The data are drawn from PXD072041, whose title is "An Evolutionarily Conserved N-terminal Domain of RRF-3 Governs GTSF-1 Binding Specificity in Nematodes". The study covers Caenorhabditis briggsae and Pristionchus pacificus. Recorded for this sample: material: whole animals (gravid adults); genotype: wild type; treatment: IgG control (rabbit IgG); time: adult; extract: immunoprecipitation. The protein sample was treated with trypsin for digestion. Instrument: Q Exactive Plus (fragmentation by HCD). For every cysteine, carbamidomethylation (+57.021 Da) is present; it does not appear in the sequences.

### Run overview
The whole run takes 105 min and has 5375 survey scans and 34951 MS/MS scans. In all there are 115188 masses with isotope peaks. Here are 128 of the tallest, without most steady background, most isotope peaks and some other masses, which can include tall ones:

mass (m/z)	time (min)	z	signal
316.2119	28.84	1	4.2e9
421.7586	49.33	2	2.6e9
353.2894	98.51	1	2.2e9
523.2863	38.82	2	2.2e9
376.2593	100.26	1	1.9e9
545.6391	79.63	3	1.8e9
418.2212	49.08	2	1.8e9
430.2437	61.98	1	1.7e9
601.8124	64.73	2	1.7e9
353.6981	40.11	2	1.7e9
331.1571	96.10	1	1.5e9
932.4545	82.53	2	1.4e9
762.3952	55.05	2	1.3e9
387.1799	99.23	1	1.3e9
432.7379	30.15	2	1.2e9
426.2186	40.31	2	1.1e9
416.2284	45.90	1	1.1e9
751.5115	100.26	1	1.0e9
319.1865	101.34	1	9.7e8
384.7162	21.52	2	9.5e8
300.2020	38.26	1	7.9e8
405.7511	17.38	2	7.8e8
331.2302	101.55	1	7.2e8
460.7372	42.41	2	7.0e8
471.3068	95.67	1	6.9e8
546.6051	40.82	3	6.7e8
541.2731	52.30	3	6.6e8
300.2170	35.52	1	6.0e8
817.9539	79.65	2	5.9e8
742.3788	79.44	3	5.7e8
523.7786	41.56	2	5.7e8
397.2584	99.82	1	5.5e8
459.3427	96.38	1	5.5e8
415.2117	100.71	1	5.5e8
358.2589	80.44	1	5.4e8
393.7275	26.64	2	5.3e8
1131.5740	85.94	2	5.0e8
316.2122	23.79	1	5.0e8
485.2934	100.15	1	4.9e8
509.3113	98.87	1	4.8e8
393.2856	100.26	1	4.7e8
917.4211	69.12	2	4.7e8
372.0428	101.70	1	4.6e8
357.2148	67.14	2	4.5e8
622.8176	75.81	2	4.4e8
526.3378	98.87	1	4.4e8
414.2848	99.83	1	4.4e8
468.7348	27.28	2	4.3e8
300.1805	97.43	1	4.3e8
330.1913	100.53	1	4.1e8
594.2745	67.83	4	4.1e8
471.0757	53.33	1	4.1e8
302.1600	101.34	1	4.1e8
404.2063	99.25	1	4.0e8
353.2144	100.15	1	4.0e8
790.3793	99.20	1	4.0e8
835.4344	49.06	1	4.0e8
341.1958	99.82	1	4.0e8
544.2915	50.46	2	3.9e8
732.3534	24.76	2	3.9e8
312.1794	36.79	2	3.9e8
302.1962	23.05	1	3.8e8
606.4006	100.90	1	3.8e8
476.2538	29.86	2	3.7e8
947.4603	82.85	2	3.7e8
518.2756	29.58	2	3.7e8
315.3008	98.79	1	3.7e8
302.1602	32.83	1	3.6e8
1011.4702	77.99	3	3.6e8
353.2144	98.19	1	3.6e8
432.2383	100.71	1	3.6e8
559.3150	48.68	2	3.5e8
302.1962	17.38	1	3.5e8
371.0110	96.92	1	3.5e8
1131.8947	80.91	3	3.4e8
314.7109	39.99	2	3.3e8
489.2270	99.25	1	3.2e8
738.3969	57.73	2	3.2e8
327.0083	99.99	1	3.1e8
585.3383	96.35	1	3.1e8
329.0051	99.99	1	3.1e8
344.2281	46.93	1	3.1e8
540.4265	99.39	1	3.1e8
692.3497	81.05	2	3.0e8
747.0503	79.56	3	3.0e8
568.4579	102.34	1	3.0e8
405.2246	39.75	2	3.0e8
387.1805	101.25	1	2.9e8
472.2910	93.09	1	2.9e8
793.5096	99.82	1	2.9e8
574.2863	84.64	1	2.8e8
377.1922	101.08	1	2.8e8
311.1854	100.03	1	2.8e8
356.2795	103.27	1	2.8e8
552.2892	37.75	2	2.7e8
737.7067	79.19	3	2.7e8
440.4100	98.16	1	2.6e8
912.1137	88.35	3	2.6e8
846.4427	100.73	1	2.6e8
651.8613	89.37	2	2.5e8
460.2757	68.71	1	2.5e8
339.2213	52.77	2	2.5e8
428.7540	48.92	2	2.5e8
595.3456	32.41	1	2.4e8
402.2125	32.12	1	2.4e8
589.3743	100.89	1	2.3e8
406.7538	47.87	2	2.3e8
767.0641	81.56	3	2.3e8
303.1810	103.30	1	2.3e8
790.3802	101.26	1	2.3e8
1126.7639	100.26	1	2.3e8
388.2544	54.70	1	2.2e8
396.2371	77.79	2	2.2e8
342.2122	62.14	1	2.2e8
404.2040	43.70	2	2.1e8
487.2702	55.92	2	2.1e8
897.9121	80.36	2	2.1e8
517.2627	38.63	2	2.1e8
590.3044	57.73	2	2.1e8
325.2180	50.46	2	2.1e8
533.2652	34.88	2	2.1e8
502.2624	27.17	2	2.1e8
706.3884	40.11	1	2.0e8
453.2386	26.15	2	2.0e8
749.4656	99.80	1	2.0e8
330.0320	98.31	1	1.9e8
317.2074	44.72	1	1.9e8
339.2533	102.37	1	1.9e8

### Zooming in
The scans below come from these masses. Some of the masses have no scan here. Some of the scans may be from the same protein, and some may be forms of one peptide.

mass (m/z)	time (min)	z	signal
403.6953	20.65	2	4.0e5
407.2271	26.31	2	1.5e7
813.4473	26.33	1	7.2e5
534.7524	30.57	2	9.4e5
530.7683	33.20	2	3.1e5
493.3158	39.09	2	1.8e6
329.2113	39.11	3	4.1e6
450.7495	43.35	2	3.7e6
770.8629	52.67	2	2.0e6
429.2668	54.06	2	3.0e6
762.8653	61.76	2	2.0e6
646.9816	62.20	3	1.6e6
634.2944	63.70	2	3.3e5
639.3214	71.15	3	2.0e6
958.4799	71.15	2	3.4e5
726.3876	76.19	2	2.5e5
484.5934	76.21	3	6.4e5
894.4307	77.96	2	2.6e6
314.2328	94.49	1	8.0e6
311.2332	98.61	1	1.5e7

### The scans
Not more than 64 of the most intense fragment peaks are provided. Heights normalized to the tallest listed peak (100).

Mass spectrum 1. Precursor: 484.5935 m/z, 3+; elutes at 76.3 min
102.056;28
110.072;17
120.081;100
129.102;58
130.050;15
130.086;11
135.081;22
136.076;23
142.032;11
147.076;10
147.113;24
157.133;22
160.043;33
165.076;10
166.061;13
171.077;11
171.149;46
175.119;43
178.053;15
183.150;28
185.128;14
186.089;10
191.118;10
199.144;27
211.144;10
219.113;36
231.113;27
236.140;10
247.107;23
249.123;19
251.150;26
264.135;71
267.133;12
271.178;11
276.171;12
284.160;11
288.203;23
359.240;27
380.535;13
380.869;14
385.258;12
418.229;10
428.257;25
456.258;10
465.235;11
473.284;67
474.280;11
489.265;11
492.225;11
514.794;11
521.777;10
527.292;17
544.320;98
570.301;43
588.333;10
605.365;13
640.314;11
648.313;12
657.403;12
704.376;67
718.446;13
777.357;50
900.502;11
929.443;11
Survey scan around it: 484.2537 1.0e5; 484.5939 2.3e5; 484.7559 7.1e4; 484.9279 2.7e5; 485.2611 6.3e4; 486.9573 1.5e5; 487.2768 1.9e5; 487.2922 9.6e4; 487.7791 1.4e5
Peptide call: EFFKNELANAIR
P(correct): 99%
Not ruled out: none found
Fragment annotation: 175.119 y1; 288.203 y2; 359.240 y3; 473.284 y4; 544.320 y5; 657.403 y6; 900.502 y8; 514.794 y9^2; 588.333 y10^2; 271.178 y2-NH3; 456.258 y4-NH3; 527.292 y5-NH3; 648.313 b5-H2O; 777.357 b6-H2O; 102.056 a1; 249.123 a2; 120.081 imm(F)

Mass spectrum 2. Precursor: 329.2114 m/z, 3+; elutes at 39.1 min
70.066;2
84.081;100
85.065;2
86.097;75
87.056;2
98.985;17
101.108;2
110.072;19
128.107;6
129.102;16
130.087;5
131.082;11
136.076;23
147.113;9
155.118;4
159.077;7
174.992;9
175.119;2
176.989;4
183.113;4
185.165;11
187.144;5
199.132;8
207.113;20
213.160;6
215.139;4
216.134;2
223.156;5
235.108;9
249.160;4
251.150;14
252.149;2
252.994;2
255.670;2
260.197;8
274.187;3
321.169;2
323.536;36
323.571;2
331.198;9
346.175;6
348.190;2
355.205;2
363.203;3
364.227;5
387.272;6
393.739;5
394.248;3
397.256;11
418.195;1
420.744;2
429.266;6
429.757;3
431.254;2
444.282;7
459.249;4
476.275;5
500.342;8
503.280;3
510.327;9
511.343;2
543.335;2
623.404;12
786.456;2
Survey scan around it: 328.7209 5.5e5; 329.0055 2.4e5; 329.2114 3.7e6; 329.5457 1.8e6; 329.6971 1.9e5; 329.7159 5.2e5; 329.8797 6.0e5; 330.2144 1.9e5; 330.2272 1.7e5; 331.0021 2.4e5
Peptide call: KAYLLHLK
P(correct): 99%
Not ruled out: none found
Fragment annotation: 147.113 y1; 260.197 y2; 397.256 y3; 199.132 y3^2; 429.266 y7^2; 363.203 b3; 129.102 y1-H2O; 130.087 y1-NH3; 183.113 b2-NH3; 346.175 b3-NH3; 355.205 b6-NH3^2; 101.108 a1; 323.536 parent-NH3^3; 348.190 internal AYL; 84.081 imm(K-NH3); 86.097 imm(L/I); 110.072 imm(H); 136.076 imm(Y)

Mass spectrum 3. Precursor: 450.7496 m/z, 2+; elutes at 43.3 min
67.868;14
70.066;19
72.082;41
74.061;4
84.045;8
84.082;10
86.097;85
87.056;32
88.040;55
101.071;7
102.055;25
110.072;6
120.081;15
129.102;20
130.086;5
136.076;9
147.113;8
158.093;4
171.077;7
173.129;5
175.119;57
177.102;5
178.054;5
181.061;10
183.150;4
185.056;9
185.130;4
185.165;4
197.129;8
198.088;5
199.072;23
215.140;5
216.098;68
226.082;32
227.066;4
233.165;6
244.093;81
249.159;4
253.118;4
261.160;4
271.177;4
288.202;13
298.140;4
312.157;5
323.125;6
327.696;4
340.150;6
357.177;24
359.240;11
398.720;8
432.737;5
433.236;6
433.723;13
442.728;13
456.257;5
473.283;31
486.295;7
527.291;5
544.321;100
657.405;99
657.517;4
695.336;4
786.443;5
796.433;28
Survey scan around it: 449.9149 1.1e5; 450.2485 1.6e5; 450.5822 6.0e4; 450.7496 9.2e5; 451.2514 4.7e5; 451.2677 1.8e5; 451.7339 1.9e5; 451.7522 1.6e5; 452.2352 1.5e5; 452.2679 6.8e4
Relative to scan 1, this peptide measures about 551.27 Da lighter. The peaks in common include scan 1's y1, y2, y3, y4, y5 and y6.
Peptide call: NELANAIR
P(correct): 99%
Not ruled out: none found
Fragment annotation: 175.119 y1; 288.202 y2; 359.240 y3; 473.283 y4; 544.321 y5; 657.405 y6; 786.443 y7; 244.093 b2; 357.177 b3; 158.093 y1-NH3; 271.177 y2-NH3; 456.257 y4-NH3; 527.291 y5-NH3; 226.082 b2-H2O; 227.066 b2-NH3; 340.150 b3-NH3; 87.056 a1; 216.098 a2; 185.130 internal LA; 84.045 imm(E-H2O); 86.097 imm(L/I); 102.055 imm(E)

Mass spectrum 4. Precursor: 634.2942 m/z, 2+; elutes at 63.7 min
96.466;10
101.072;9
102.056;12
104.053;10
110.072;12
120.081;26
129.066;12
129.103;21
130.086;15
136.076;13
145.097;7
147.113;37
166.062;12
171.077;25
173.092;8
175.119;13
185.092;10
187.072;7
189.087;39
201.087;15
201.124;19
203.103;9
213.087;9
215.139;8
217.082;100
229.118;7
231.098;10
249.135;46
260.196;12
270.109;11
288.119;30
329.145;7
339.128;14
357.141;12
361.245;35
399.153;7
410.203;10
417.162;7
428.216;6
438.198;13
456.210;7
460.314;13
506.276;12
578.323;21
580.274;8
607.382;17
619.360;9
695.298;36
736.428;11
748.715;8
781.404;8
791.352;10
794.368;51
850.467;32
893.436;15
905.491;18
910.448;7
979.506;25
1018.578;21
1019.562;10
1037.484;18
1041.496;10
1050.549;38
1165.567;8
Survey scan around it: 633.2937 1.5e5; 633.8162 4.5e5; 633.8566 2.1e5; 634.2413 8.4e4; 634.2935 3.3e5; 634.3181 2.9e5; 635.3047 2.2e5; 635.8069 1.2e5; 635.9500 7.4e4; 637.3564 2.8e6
Peptide call: ETGSVVDEFER
P(correct): 99%
Not ruled out: none found
Fragment annotation: 175.119 y1; 580.274 y4; 695.298 y5; 794.368 y6; 893.436 y7; 1037.484 y9; 231.098 b2; 288.119 b3; 213.087 b2-H2O; 270.109 b3-H2O; 357.141 b4-H2O; 456.210 b5-H2O; 102.056 a1; 203.103 a2; 120.081 imm(F)

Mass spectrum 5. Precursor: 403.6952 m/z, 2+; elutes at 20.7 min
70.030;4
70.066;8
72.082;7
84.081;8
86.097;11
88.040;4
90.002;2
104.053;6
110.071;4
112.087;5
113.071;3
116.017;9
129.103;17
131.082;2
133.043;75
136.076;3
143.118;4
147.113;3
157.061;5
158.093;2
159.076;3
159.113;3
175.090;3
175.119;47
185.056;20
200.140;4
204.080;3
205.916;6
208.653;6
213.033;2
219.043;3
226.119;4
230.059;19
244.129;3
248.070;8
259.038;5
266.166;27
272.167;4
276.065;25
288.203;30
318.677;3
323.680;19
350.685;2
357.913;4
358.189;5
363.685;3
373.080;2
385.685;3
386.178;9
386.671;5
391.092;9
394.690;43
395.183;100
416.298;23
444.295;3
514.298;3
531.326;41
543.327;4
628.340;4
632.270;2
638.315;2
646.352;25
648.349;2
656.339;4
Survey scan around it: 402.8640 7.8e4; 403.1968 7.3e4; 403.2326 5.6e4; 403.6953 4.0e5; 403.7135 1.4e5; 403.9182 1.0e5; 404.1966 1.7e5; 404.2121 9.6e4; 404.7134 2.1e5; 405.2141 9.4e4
Peptide call: unknown

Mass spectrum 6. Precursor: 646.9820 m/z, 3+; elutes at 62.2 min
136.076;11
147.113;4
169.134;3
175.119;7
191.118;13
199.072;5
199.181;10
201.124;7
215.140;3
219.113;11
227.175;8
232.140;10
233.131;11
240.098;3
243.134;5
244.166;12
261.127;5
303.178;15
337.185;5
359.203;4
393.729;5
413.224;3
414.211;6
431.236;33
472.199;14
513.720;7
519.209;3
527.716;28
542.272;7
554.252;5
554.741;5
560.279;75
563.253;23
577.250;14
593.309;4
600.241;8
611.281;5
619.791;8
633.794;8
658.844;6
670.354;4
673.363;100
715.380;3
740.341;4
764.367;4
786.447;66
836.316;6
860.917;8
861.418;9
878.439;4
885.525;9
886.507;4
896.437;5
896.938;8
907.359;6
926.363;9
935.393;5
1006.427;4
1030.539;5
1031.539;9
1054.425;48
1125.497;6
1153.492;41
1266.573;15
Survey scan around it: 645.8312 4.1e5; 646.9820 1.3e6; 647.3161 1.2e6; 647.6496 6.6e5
Peptide call: FADEHPGGDQVLLEQAGR
P(correct): 99%
Not ruled out: none found
Fragment annotation: 175.119 y1; 232.140 y2; 303.178 y3; 431.236 y4; 560.279 y5; 673.363 y6; 337.185 y6^2; 786.447 y7; 393.729 y7^2; 593.309 y11^2; 670.354 y13^2; 860.917 y16^2; 896.437 y17^2; 219.113 b2; 600.241 b5; 926.363 b9; 1054.425 b10; 527.716 b10^2; 1153.492 b11; 577.250 b11^2; 1266.573 b12; 633.794 b12^2; 413.224 y4-H2O; 414.211 y4-NH3; 542.272 y5-H2O; 191.118 a2; 1125.497 a11; 199.181 internal LL-CO; 215.140 internal LE-CO; 227.175 internal LL; 243.134 internal LE; 861.418 y16^2 13C; 896.938 y17^2 13C

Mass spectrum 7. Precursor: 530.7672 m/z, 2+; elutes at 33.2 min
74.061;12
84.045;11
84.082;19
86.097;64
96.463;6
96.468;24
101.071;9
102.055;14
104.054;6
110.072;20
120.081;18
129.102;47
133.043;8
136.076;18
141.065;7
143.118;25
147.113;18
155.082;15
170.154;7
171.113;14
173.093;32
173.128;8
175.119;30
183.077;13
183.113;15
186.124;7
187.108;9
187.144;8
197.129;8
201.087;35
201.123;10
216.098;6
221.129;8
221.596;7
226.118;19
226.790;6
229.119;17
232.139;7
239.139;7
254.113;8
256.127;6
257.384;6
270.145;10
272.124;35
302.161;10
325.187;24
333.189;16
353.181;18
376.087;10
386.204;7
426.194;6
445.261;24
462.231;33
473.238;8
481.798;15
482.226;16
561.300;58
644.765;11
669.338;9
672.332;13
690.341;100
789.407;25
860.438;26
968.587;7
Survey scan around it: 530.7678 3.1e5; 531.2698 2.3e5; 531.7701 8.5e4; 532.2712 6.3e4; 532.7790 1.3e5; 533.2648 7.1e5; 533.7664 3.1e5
Peptide call: EAAVEVETGR
P(correct): 99%
Not ruled out: none found
Fragment annotation: 175.119 y1; 232.139 y2; 333.189 y3; 462.231 y4; 561.300 y5; 690.341 y6; 789.407 y7; 201.087 b2; 272.124 b3; 672.332 y6-H2O; 386.204 y7-H2O^2; 183.077 b2-H2O; 254.113 b3-H2O; 353.181 b4-H2O; 482.226 b5-H2O; 102.055 a1; 173.093 a2; 143.118 internal AV-CO; 171.113 internal AV; 201.123 internal VE-CO; 229.119 internal VE; 74.061 imm(T); 84.045 imm(E-H2O)

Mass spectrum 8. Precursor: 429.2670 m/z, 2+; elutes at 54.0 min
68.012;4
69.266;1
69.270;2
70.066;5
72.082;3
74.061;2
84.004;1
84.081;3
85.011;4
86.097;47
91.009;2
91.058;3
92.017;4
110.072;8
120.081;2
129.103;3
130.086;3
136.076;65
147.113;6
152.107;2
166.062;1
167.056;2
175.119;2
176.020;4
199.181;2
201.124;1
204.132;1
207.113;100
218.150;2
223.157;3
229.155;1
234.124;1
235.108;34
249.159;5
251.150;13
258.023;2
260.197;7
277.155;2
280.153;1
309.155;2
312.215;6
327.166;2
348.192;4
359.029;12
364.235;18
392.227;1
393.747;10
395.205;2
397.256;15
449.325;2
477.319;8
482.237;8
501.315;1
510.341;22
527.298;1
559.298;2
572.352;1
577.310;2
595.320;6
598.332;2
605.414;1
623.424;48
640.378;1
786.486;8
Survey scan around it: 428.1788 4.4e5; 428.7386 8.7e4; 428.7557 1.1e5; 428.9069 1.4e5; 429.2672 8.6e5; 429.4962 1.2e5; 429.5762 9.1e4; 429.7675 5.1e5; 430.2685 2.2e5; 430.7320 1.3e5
Compared with scan 2, this peptide measures about 128.09 Da lighter. Shared peaks include that scan's y1, y2 and y3. Shifted by that mass: that scan's b3 to 235.108 (b2 here).
Peptide call: AYLLHLK
P(correct): 99%
Not ruled out: none found
Fragment annotation: 147.113 y1; 260.197 y2; 397.256 y3; 510.341 y4; 623.424 y5; 312.215 y5^2; 786.486 y6; 393.747 y6^2; 235.108 b2; 348.192 b3; 598.332 b5; 129.103 y1-H2O; 130.086 y1-NH3; 207.113 a2; 223.157 internal LH-CO; 249.159 internal YL-CO; 251.150 internal LH; 277.155 internal YL; 364.235 internal LLH; 477.319 internal LLHL; 527.298 internal YLLH; 84.081 imm(K-NH3); 86.097 imm(L/I); 110.072 imm(H); 136.076 imm(Y)

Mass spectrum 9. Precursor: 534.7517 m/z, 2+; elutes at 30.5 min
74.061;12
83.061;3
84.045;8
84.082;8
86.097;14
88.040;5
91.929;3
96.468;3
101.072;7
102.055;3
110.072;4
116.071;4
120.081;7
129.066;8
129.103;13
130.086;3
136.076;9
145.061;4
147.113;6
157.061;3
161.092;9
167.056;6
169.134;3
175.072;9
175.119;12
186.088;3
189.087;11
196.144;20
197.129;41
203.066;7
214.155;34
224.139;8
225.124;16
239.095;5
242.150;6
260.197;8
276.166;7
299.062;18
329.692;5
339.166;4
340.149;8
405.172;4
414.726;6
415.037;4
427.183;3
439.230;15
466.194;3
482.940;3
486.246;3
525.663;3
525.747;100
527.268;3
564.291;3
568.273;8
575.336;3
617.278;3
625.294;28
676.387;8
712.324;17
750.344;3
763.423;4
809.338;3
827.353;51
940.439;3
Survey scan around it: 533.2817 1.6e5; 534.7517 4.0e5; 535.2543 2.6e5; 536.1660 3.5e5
Peptide call: QIDSGEYTR
P(correct): 99%
Not ruled out: none found
Fragment annotation: 175.119 y1; 276.166 y2; 439.230 y3; 568.273 y4; 625.294 y5; 712.324 y6; 827.353 y7; 940.439 y8; 242.150 b2; 809.338 y7-H2O; 405.172 y7-H2O^2; 224.139 b2-H2O; 225.124 b2-NH3; 339.166 b3-H2O; 340.149 b3-NH3; 427.183 b4-NH3; 101.072 a1; 214.155 a2; 525.747 parent-H2O^2; 145.061 internal SG; 175.072 internal DS-CO; 203.066 internal DS; 74.061 imm(T); 84.045 imm(E-H2O); 86.097 imm(L/I); 88.040 imm(D); 102.055 imm(E); 136.076 imm(Y)

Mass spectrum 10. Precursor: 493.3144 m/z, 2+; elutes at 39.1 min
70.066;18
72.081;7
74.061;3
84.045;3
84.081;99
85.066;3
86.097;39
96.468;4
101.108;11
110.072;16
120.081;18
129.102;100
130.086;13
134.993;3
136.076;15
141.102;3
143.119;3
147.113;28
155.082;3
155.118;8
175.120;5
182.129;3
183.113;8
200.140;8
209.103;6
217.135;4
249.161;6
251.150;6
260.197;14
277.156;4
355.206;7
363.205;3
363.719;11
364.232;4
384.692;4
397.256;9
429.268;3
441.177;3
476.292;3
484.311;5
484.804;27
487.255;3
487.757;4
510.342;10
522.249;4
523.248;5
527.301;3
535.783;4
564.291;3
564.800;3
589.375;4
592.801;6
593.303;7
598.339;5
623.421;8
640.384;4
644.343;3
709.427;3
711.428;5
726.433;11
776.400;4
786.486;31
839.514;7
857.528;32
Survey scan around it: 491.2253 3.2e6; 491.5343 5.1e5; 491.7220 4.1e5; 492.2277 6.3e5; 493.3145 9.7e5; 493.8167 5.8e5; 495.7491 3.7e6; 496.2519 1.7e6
Same neutral mass as scan 2, in a different charge state and at about the same time. The peaks in common include scan 2's b3, y1, y2, y3 and y7^2.
Peptide call: KAYLLHLK
P(correct): 99%
Not ruled out: none found
Fragment annotation: 147.113 y1; 260.197 y2; 397.256 y3; 510.342 y4; 623.421 y5; 786.486 y6; 857.528 y7; 429.268 y7^2; 200.140 b2; 363.205 b3; 476.292 b4; 589.375 b5; 726.433 b6; 363.719 b6^2; 839.514 b7; 129.102 y1-H2O; 130.086 y1-NH3; 182.129 b2-H2O; 183.113 b2-NH3; 355.206 b6-NH3^2; 101.108 a1; 484.311 parent-H2O^2; 484.804 parent-NH3^2; 249.161 internal YL-CO; 251.150 internal LH; 277.156 internal YL; 527.301 internal YLLH; 84.081 imm(K-NH3); 86.097 imm(L/I); 110.072 imm(H); 136.076 imm(Y)

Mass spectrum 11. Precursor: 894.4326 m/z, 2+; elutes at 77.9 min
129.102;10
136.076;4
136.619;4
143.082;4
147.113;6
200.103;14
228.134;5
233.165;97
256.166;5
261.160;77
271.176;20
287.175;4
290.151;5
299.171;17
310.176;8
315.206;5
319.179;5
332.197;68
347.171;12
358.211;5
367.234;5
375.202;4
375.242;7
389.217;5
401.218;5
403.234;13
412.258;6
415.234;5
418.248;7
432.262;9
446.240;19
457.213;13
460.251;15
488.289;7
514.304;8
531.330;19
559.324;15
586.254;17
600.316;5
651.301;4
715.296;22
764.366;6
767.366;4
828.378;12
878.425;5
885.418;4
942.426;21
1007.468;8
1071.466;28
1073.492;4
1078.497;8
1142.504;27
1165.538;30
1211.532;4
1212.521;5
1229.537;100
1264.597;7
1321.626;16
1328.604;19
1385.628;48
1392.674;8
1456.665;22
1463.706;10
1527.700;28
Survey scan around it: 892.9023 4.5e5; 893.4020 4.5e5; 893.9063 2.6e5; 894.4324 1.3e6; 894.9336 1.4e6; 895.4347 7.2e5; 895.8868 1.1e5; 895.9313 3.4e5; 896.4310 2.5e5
Peptide call: FIAAGVSAENIEEM[+15.9949]YK
P(correct): 99%
Not ruled out: none found
Fragment annotation: 147.113 y1; 310.176 y2; 457.213 y3; 586.254 y4; 715.296 y5; 828.378 y6; 942.426 y7; 1071.466 y8; 1142.504 y9; 1229.537 y10; 1328.604 y11; 1385.628 y12; 1456.665 y13; 1527.700 y14; 261.160 b2; 332.197 b3; 403.234 b4; 460.251 b5; 559.324 b6; 129.102 y1-H2O; 651.301 y5-CH4SO; 878.425 y7-CH4SO; 1007.468 y8-CH4SO; 1165.538 y10-CH4SO; 1211.532 y10-H2O; 1212.521 y10-NH3; 1321.626 y12-CH4SO; 1463.706 y14-CH4SO; 233.165 a2; 375.242 a4; 432.262 a5; 531.330 a6; 885.418 parent-H2O^2; 143.082 internal AA; 200.103 internal AAG; 228.134 internal NI; 256.166 internal IAA; 299.171 internal AAGV; 136.076 imm(Y)

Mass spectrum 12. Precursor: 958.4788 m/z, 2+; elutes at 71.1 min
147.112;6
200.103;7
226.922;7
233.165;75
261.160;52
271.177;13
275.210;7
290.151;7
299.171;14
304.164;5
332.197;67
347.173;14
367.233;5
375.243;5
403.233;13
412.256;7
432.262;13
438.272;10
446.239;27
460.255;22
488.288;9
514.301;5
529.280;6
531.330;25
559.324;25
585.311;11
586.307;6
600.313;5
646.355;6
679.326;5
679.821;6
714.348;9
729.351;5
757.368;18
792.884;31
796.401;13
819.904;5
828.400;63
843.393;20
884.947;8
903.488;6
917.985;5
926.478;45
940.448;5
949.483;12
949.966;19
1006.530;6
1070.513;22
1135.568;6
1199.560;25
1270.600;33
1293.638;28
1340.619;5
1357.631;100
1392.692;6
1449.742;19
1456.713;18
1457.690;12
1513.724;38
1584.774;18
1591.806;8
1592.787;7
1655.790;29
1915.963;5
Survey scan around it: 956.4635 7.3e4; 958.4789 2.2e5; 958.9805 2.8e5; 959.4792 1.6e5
Relative to scan 11, this peptide measures about 128.09 Da heavier. Recurring here: that scan's b2, b3, b4, b5, b6 and y1. Moved by the same mass: that scan's y2 to 438.272 (y3 here), y3 to 585.311 (y4 here), y4 to 714.348 (y5 here), y5 to 843.393 (y6 here), y7 to 1070.513 (y8 here).
Peptide call: FIAAGVSAENIEEM[+15.9949]YKK
P(correct): 99%
Not ruled out: none found
Fragment annotation: 147.112 y1; 275.210 y2; 438.272 y3; 585.311 y4; 714.348 y5; 843.393 y6; 1070.513 y8; 1199.560 y9; 1270.600 y10; 1357.631 y11; 679.326 y11^2; 1456.713 y12; 1513.724 y13; 757.368 y13^2; 1584.774 y14; 792.884 y14^2; 1655.790 y15; 828.400 y15^2; 884.947 y16^2; 261.160 b2; 332.197 b3; 403.233 b4; 460.255 b5; 559.324 b6; 646.355 b7; 1135.568 y9-CH4SO; 1293.638 y11-CH4SO; 1340.619 y11-NH3; 1591.806 y15-CH4SO; 796.401 y15-CH4SO^2; 233.165 a2; 432.262 a5; 531.330 a6; 926.478 parent-CH4SO^2; 949.483 parent-H2O^2; 949.966 parent-NH3^2; 200.103 internal AAG; 299.171 internal AAGV

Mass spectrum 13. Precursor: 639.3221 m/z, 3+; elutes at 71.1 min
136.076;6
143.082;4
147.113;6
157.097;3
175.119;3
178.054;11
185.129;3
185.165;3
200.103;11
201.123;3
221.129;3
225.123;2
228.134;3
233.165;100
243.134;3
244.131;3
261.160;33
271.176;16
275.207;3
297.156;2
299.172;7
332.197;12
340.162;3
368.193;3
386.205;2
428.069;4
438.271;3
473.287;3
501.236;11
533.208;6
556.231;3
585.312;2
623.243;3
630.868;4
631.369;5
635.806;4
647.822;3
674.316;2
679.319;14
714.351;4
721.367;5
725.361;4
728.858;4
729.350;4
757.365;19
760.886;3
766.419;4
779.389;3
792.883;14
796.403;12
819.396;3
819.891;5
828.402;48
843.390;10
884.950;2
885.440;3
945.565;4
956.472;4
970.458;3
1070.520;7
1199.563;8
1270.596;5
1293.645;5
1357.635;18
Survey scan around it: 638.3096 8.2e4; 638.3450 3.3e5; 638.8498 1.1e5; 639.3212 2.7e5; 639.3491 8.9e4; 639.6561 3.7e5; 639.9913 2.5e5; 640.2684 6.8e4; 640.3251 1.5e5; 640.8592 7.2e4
The same neutral mass as scan 12, in a different charge state and at about the same time. Shared peaks include that scan's y9, y10, y11, y11^2, y13^2, y14^2, y15^2 and y16^2.
Peptide call: FIAAGVSAENIEEM[+15.9949]YKK
P(correct): 99%
Not ruled out: none found
Fragment annotation: 147.113 y1; 275.207 y2; 438.271 y3; 585.312 y4; 714.351 y5; 843.390 y6; 956.472 y7; 1070.520 y8; 1199.563 y9; 1270.596 y10; 635.806 y10^2; 1357.635 y11; 679.319 y11^2; 728.858 y12^2; 757.365 y13^2; 792.883 y14^2; 828.402 y15^2; 884.950 y16^2; 261.160 b2; 332.197 b3; 779.389 y6-CH4SO; 725.361 y13-CH4SO^2; 760.886 y14-CH4SO^2; 796.403 y15-CH4SO^2; 819.396 y15-H2O^2; 819.891 y15-NH3^2; 233.165 a2; 143.082 internal AA; 157.097 internal GV; 185.129 internal IA; 200.103 internal AAG; 225.123 internal IE-H2O; 228.134 internal NI; 243.134 internal IE; 244.131 internal GVS; 299.172 internal AAGV; 136.076 imm(Y)

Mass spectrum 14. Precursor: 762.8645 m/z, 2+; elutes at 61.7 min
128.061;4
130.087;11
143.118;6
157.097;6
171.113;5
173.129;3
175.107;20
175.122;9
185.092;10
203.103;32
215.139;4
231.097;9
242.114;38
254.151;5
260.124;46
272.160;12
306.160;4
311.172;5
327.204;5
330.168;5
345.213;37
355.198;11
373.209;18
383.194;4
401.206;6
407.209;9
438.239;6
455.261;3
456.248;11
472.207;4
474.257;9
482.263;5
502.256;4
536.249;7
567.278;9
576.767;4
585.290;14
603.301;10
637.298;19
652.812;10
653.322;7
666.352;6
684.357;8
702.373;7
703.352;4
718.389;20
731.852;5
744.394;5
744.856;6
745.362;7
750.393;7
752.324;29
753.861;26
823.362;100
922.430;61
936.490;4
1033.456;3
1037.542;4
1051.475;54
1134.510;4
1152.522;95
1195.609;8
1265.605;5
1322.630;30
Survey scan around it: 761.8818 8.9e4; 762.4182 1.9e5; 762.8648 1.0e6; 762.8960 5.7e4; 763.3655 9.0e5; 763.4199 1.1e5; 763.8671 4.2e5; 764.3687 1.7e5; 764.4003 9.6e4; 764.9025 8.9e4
Peptide call: TSAITEVADTETMR
P(correct): 99%
Not ruled out: none found
Fragment annotation: 175.122 y1; 306.160 y2; 407.209 y3; 536.249 y4; 637.298 y5; 752.324 y6; 823.362 y7; 922.430 y8; 1051.475 y9; 1152.522 y10; 576.767 y10^2; 1265.605 y11; 260.124 b3; 373.209 b4; 474.257 b5; 603.301 b6; 702.373 b7; 1033.456 y9-H2O; 1134.510 y10-H2O; 242.114 b3-H2O; 355.198 b4-H2O; 456.248 b5-H2O; 585.290 b6-H2O; 684.357 b7-H2O; 345.213 a4; 753.861 parent-H2O^2; 143.118 internal VA-CO; 171.113 internal VA; 203.103 internal TE-CO; 215.139 internal IT; 231.097 internal TE; 254.151 internal SAI-H2O; 272.160 internal SAI; 330.168 internal TEV; 401.206 internal TEVA

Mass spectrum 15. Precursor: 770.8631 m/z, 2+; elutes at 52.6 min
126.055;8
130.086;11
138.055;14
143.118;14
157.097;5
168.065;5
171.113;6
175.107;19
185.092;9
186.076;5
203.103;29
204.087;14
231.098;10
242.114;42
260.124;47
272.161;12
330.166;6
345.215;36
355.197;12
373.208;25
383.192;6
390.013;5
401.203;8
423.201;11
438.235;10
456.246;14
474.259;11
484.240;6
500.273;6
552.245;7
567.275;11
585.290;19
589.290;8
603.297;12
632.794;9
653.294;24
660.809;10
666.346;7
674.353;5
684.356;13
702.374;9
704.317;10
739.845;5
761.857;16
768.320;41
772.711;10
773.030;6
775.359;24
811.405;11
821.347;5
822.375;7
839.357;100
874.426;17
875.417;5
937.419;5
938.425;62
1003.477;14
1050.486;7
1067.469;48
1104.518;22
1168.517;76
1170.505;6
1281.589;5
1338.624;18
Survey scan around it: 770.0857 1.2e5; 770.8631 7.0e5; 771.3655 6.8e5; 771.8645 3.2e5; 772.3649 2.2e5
Compared with scan 14, this peptide measures about 16.00 Da heavier. Shared peaks include scan 14's b3, b4, b5, b6 and b7. Shifted by that mass: that scan's y3 to 423.201, y4 to 552.245, y5 to 653.294, y6 to 768.320, y7 to 839.357.
Peptide call: TSAITEVADTETM[+15.9949]R
P(correct): 99%
Not ruled out: none found
Fragment annotation: 423.201 y3; 552.245 y4; 653.294 y5; 768.320 y6; 839.357 y7; 938.425 y8; 1067.469 y9; 1168.517 y10; 1281.589 y11; 260.124 b3; 373.208 b4; 474.259 b5; 603.297 b6; 702.374 b7; 704.317 y6-CH4SO; 775.359 y7-CH4SO; 821.347 y7-H2O; 874.426 y8-CH4SO; 1003.477 y9-CH4SO; 1104.518 y10-CH4SO; 632.794 y11-NH3^2; 242.114 b3-H2O; 355.197 b4-H2O; 456.246 b5-H2O; 585.290 b6-H2O; 684.356 b7-H2O; 345.215 a4; 761.857 parent-H2O^2; 143.118 internal VA-CO; 171.113 internal VA; 203.103 internal TE-CO; 231.098 internal TE; 272.161 internal SAI; 330.166 internal TEV; 401.203 internal TEVA

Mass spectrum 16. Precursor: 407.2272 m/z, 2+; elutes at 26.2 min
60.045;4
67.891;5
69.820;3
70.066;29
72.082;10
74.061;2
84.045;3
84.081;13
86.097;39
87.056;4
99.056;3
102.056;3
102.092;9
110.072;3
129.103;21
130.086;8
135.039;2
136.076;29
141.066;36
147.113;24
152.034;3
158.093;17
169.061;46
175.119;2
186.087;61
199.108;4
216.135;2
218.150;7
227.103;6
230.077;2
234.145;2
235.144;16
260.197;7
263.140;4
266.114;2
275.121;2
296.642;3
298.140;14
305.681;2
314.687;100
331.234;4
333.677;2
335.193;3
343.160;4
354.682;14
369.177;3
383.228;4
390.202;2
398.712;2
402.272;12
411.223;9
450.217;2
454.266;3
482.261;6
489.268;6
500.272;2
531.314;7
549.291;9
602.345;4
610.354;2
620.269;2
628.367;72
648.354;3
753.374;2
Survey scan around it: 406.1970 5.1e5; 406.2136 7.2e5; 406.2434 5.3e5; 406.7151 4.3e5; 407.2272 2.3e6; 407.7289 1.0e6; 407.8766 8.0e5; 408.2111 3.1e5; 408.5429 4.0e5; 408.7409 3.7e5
Peptide call: ANPEALAK
P(correct): 99%
Not ruled out: none found
Fragment annotation: 147.113 y1; 218.150 y2; 331.234 y3; 402.272 y4; 531.314 y5; 628.367 y6; 314.687 y6^2; 186.087 b2; 129.103 y1-H2O; 130.086 y1-NH3; 610.354 y6-H2O; 305.681 y6-H2O^2; 169.061 b2-NH3; 266.114 b3-NH3; 158.093 a2; 398.712 parent-NH3^2; 199.108 internal PE-CO; 227.103 internal PE; 298.140 internal PEA; 411.223 internal PEAL; 482.261 internal PEALA; 70.066 imm(P); 84.045 imm(E-H2O); 84.081 imm(K-NH3); 86.097 imm(L/I); 87.056 imm(N); 102.056 imm(E)

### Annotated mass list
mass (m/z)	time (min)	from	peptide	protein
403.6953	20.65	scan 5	unassigned	-
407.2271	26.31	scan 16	ANPEALAK	Large ribosomal subunit protein uL18 (A0A454XMG8)
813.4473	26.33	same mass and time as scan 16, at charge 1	ANPEALAK	Large ribosomal subunit protein uL18 (A0A454XMG8)
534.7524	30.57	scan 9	QIDSGEYTR	Long-chain-fatty-acid--CoA ligase (A0A8R1YPA0)
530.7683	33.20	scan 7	EAAVEVETGR	Long-chain-fatty-acid--CoA ligase (A0A8R1YPA0)
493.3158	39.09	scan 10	KAYLLHLK	Large ribosomal subunit protein uL18 (A0A454XMG8)
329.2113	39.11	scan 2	KAYLLHLK	Large ribosomal subunit protein uL18 (A0A454XMG8)
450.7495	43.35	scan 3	NELANAIR	Uncharacterized protein (A0AAE8ZPR6)
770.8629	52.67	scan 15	TSAITEVADTETM[+15.9949]R	Uncharacterized protein (A0AAE8ZPR6)
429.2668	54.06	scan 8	AYLLHLK	Large ribosomal subunit protein uL18 (A0A454XMG8)
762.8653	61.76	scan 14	TSAITEVADTETMR	Uncharacterized protein (A0AAE8ZPR6)
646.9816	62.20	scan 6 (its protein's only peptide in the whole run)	FADEHPGGDQVLLEQAGR	Cytochrome b5 (A0A2A6BT67) (rests on one peptide)
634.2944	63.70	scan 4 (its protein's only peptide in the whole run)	ETGSVVDEFER	60S ribosomal export protein NMD3 (A0A2A6BDD8) (rests on one peptide)
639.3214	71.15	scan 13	FIAAGVSAENIEEM[+15.9949]YKK	Large ribosomal subunit protein uL18 (A0A454XMG8)
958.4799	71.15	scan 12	FIAAGVSAENIEEM[+15.9949]YKK	Large ribosomal subunit protein uL18 (A0A454XMG8)
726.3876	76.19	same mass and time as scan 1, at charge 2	EFFKNELANAIR	Uncharacterized protein (A0AAE8ZPR6)
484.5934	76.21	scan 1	EFFKNELANAIR	Uncharacterized protein (A0AAE8ZPR6)
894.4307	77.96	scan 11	FIAAGVSAENIEEM[+15.9949]YK	Large ribosomal subunit protein uL18 (A0A454XMG8)
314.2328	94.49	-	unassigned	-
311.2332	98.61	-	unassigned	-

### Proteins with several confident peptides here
- Scans 1, 3, 14 and 15: 3 peptides of Uncharacterized protein (L3Y34_010333, A0AAE8ZPR6, Caenorhabditis briggsae). These scans cover residues 275-282, 434-447 and 843-854 of its 1152 residues.
- Scans 2, 8, 10, 11, 12, 13 and 16: 5 peptides of Large ribosomal subunit protein uL18 (WBGene00112017, A0A454XMG8, Pristionchus pacificus). These scans cover residues 225-241, 248-255 and 283-290 of its 296 residues.
- Scans 7 and 9: 2 peptides of Long-chain-fatty-acid--CoA ligase (WBGene00113831, A0A8R1YPA0, Pristionchus pacificus). These scans cover residues 681-690 and 1229-1237 of its 1238 residues.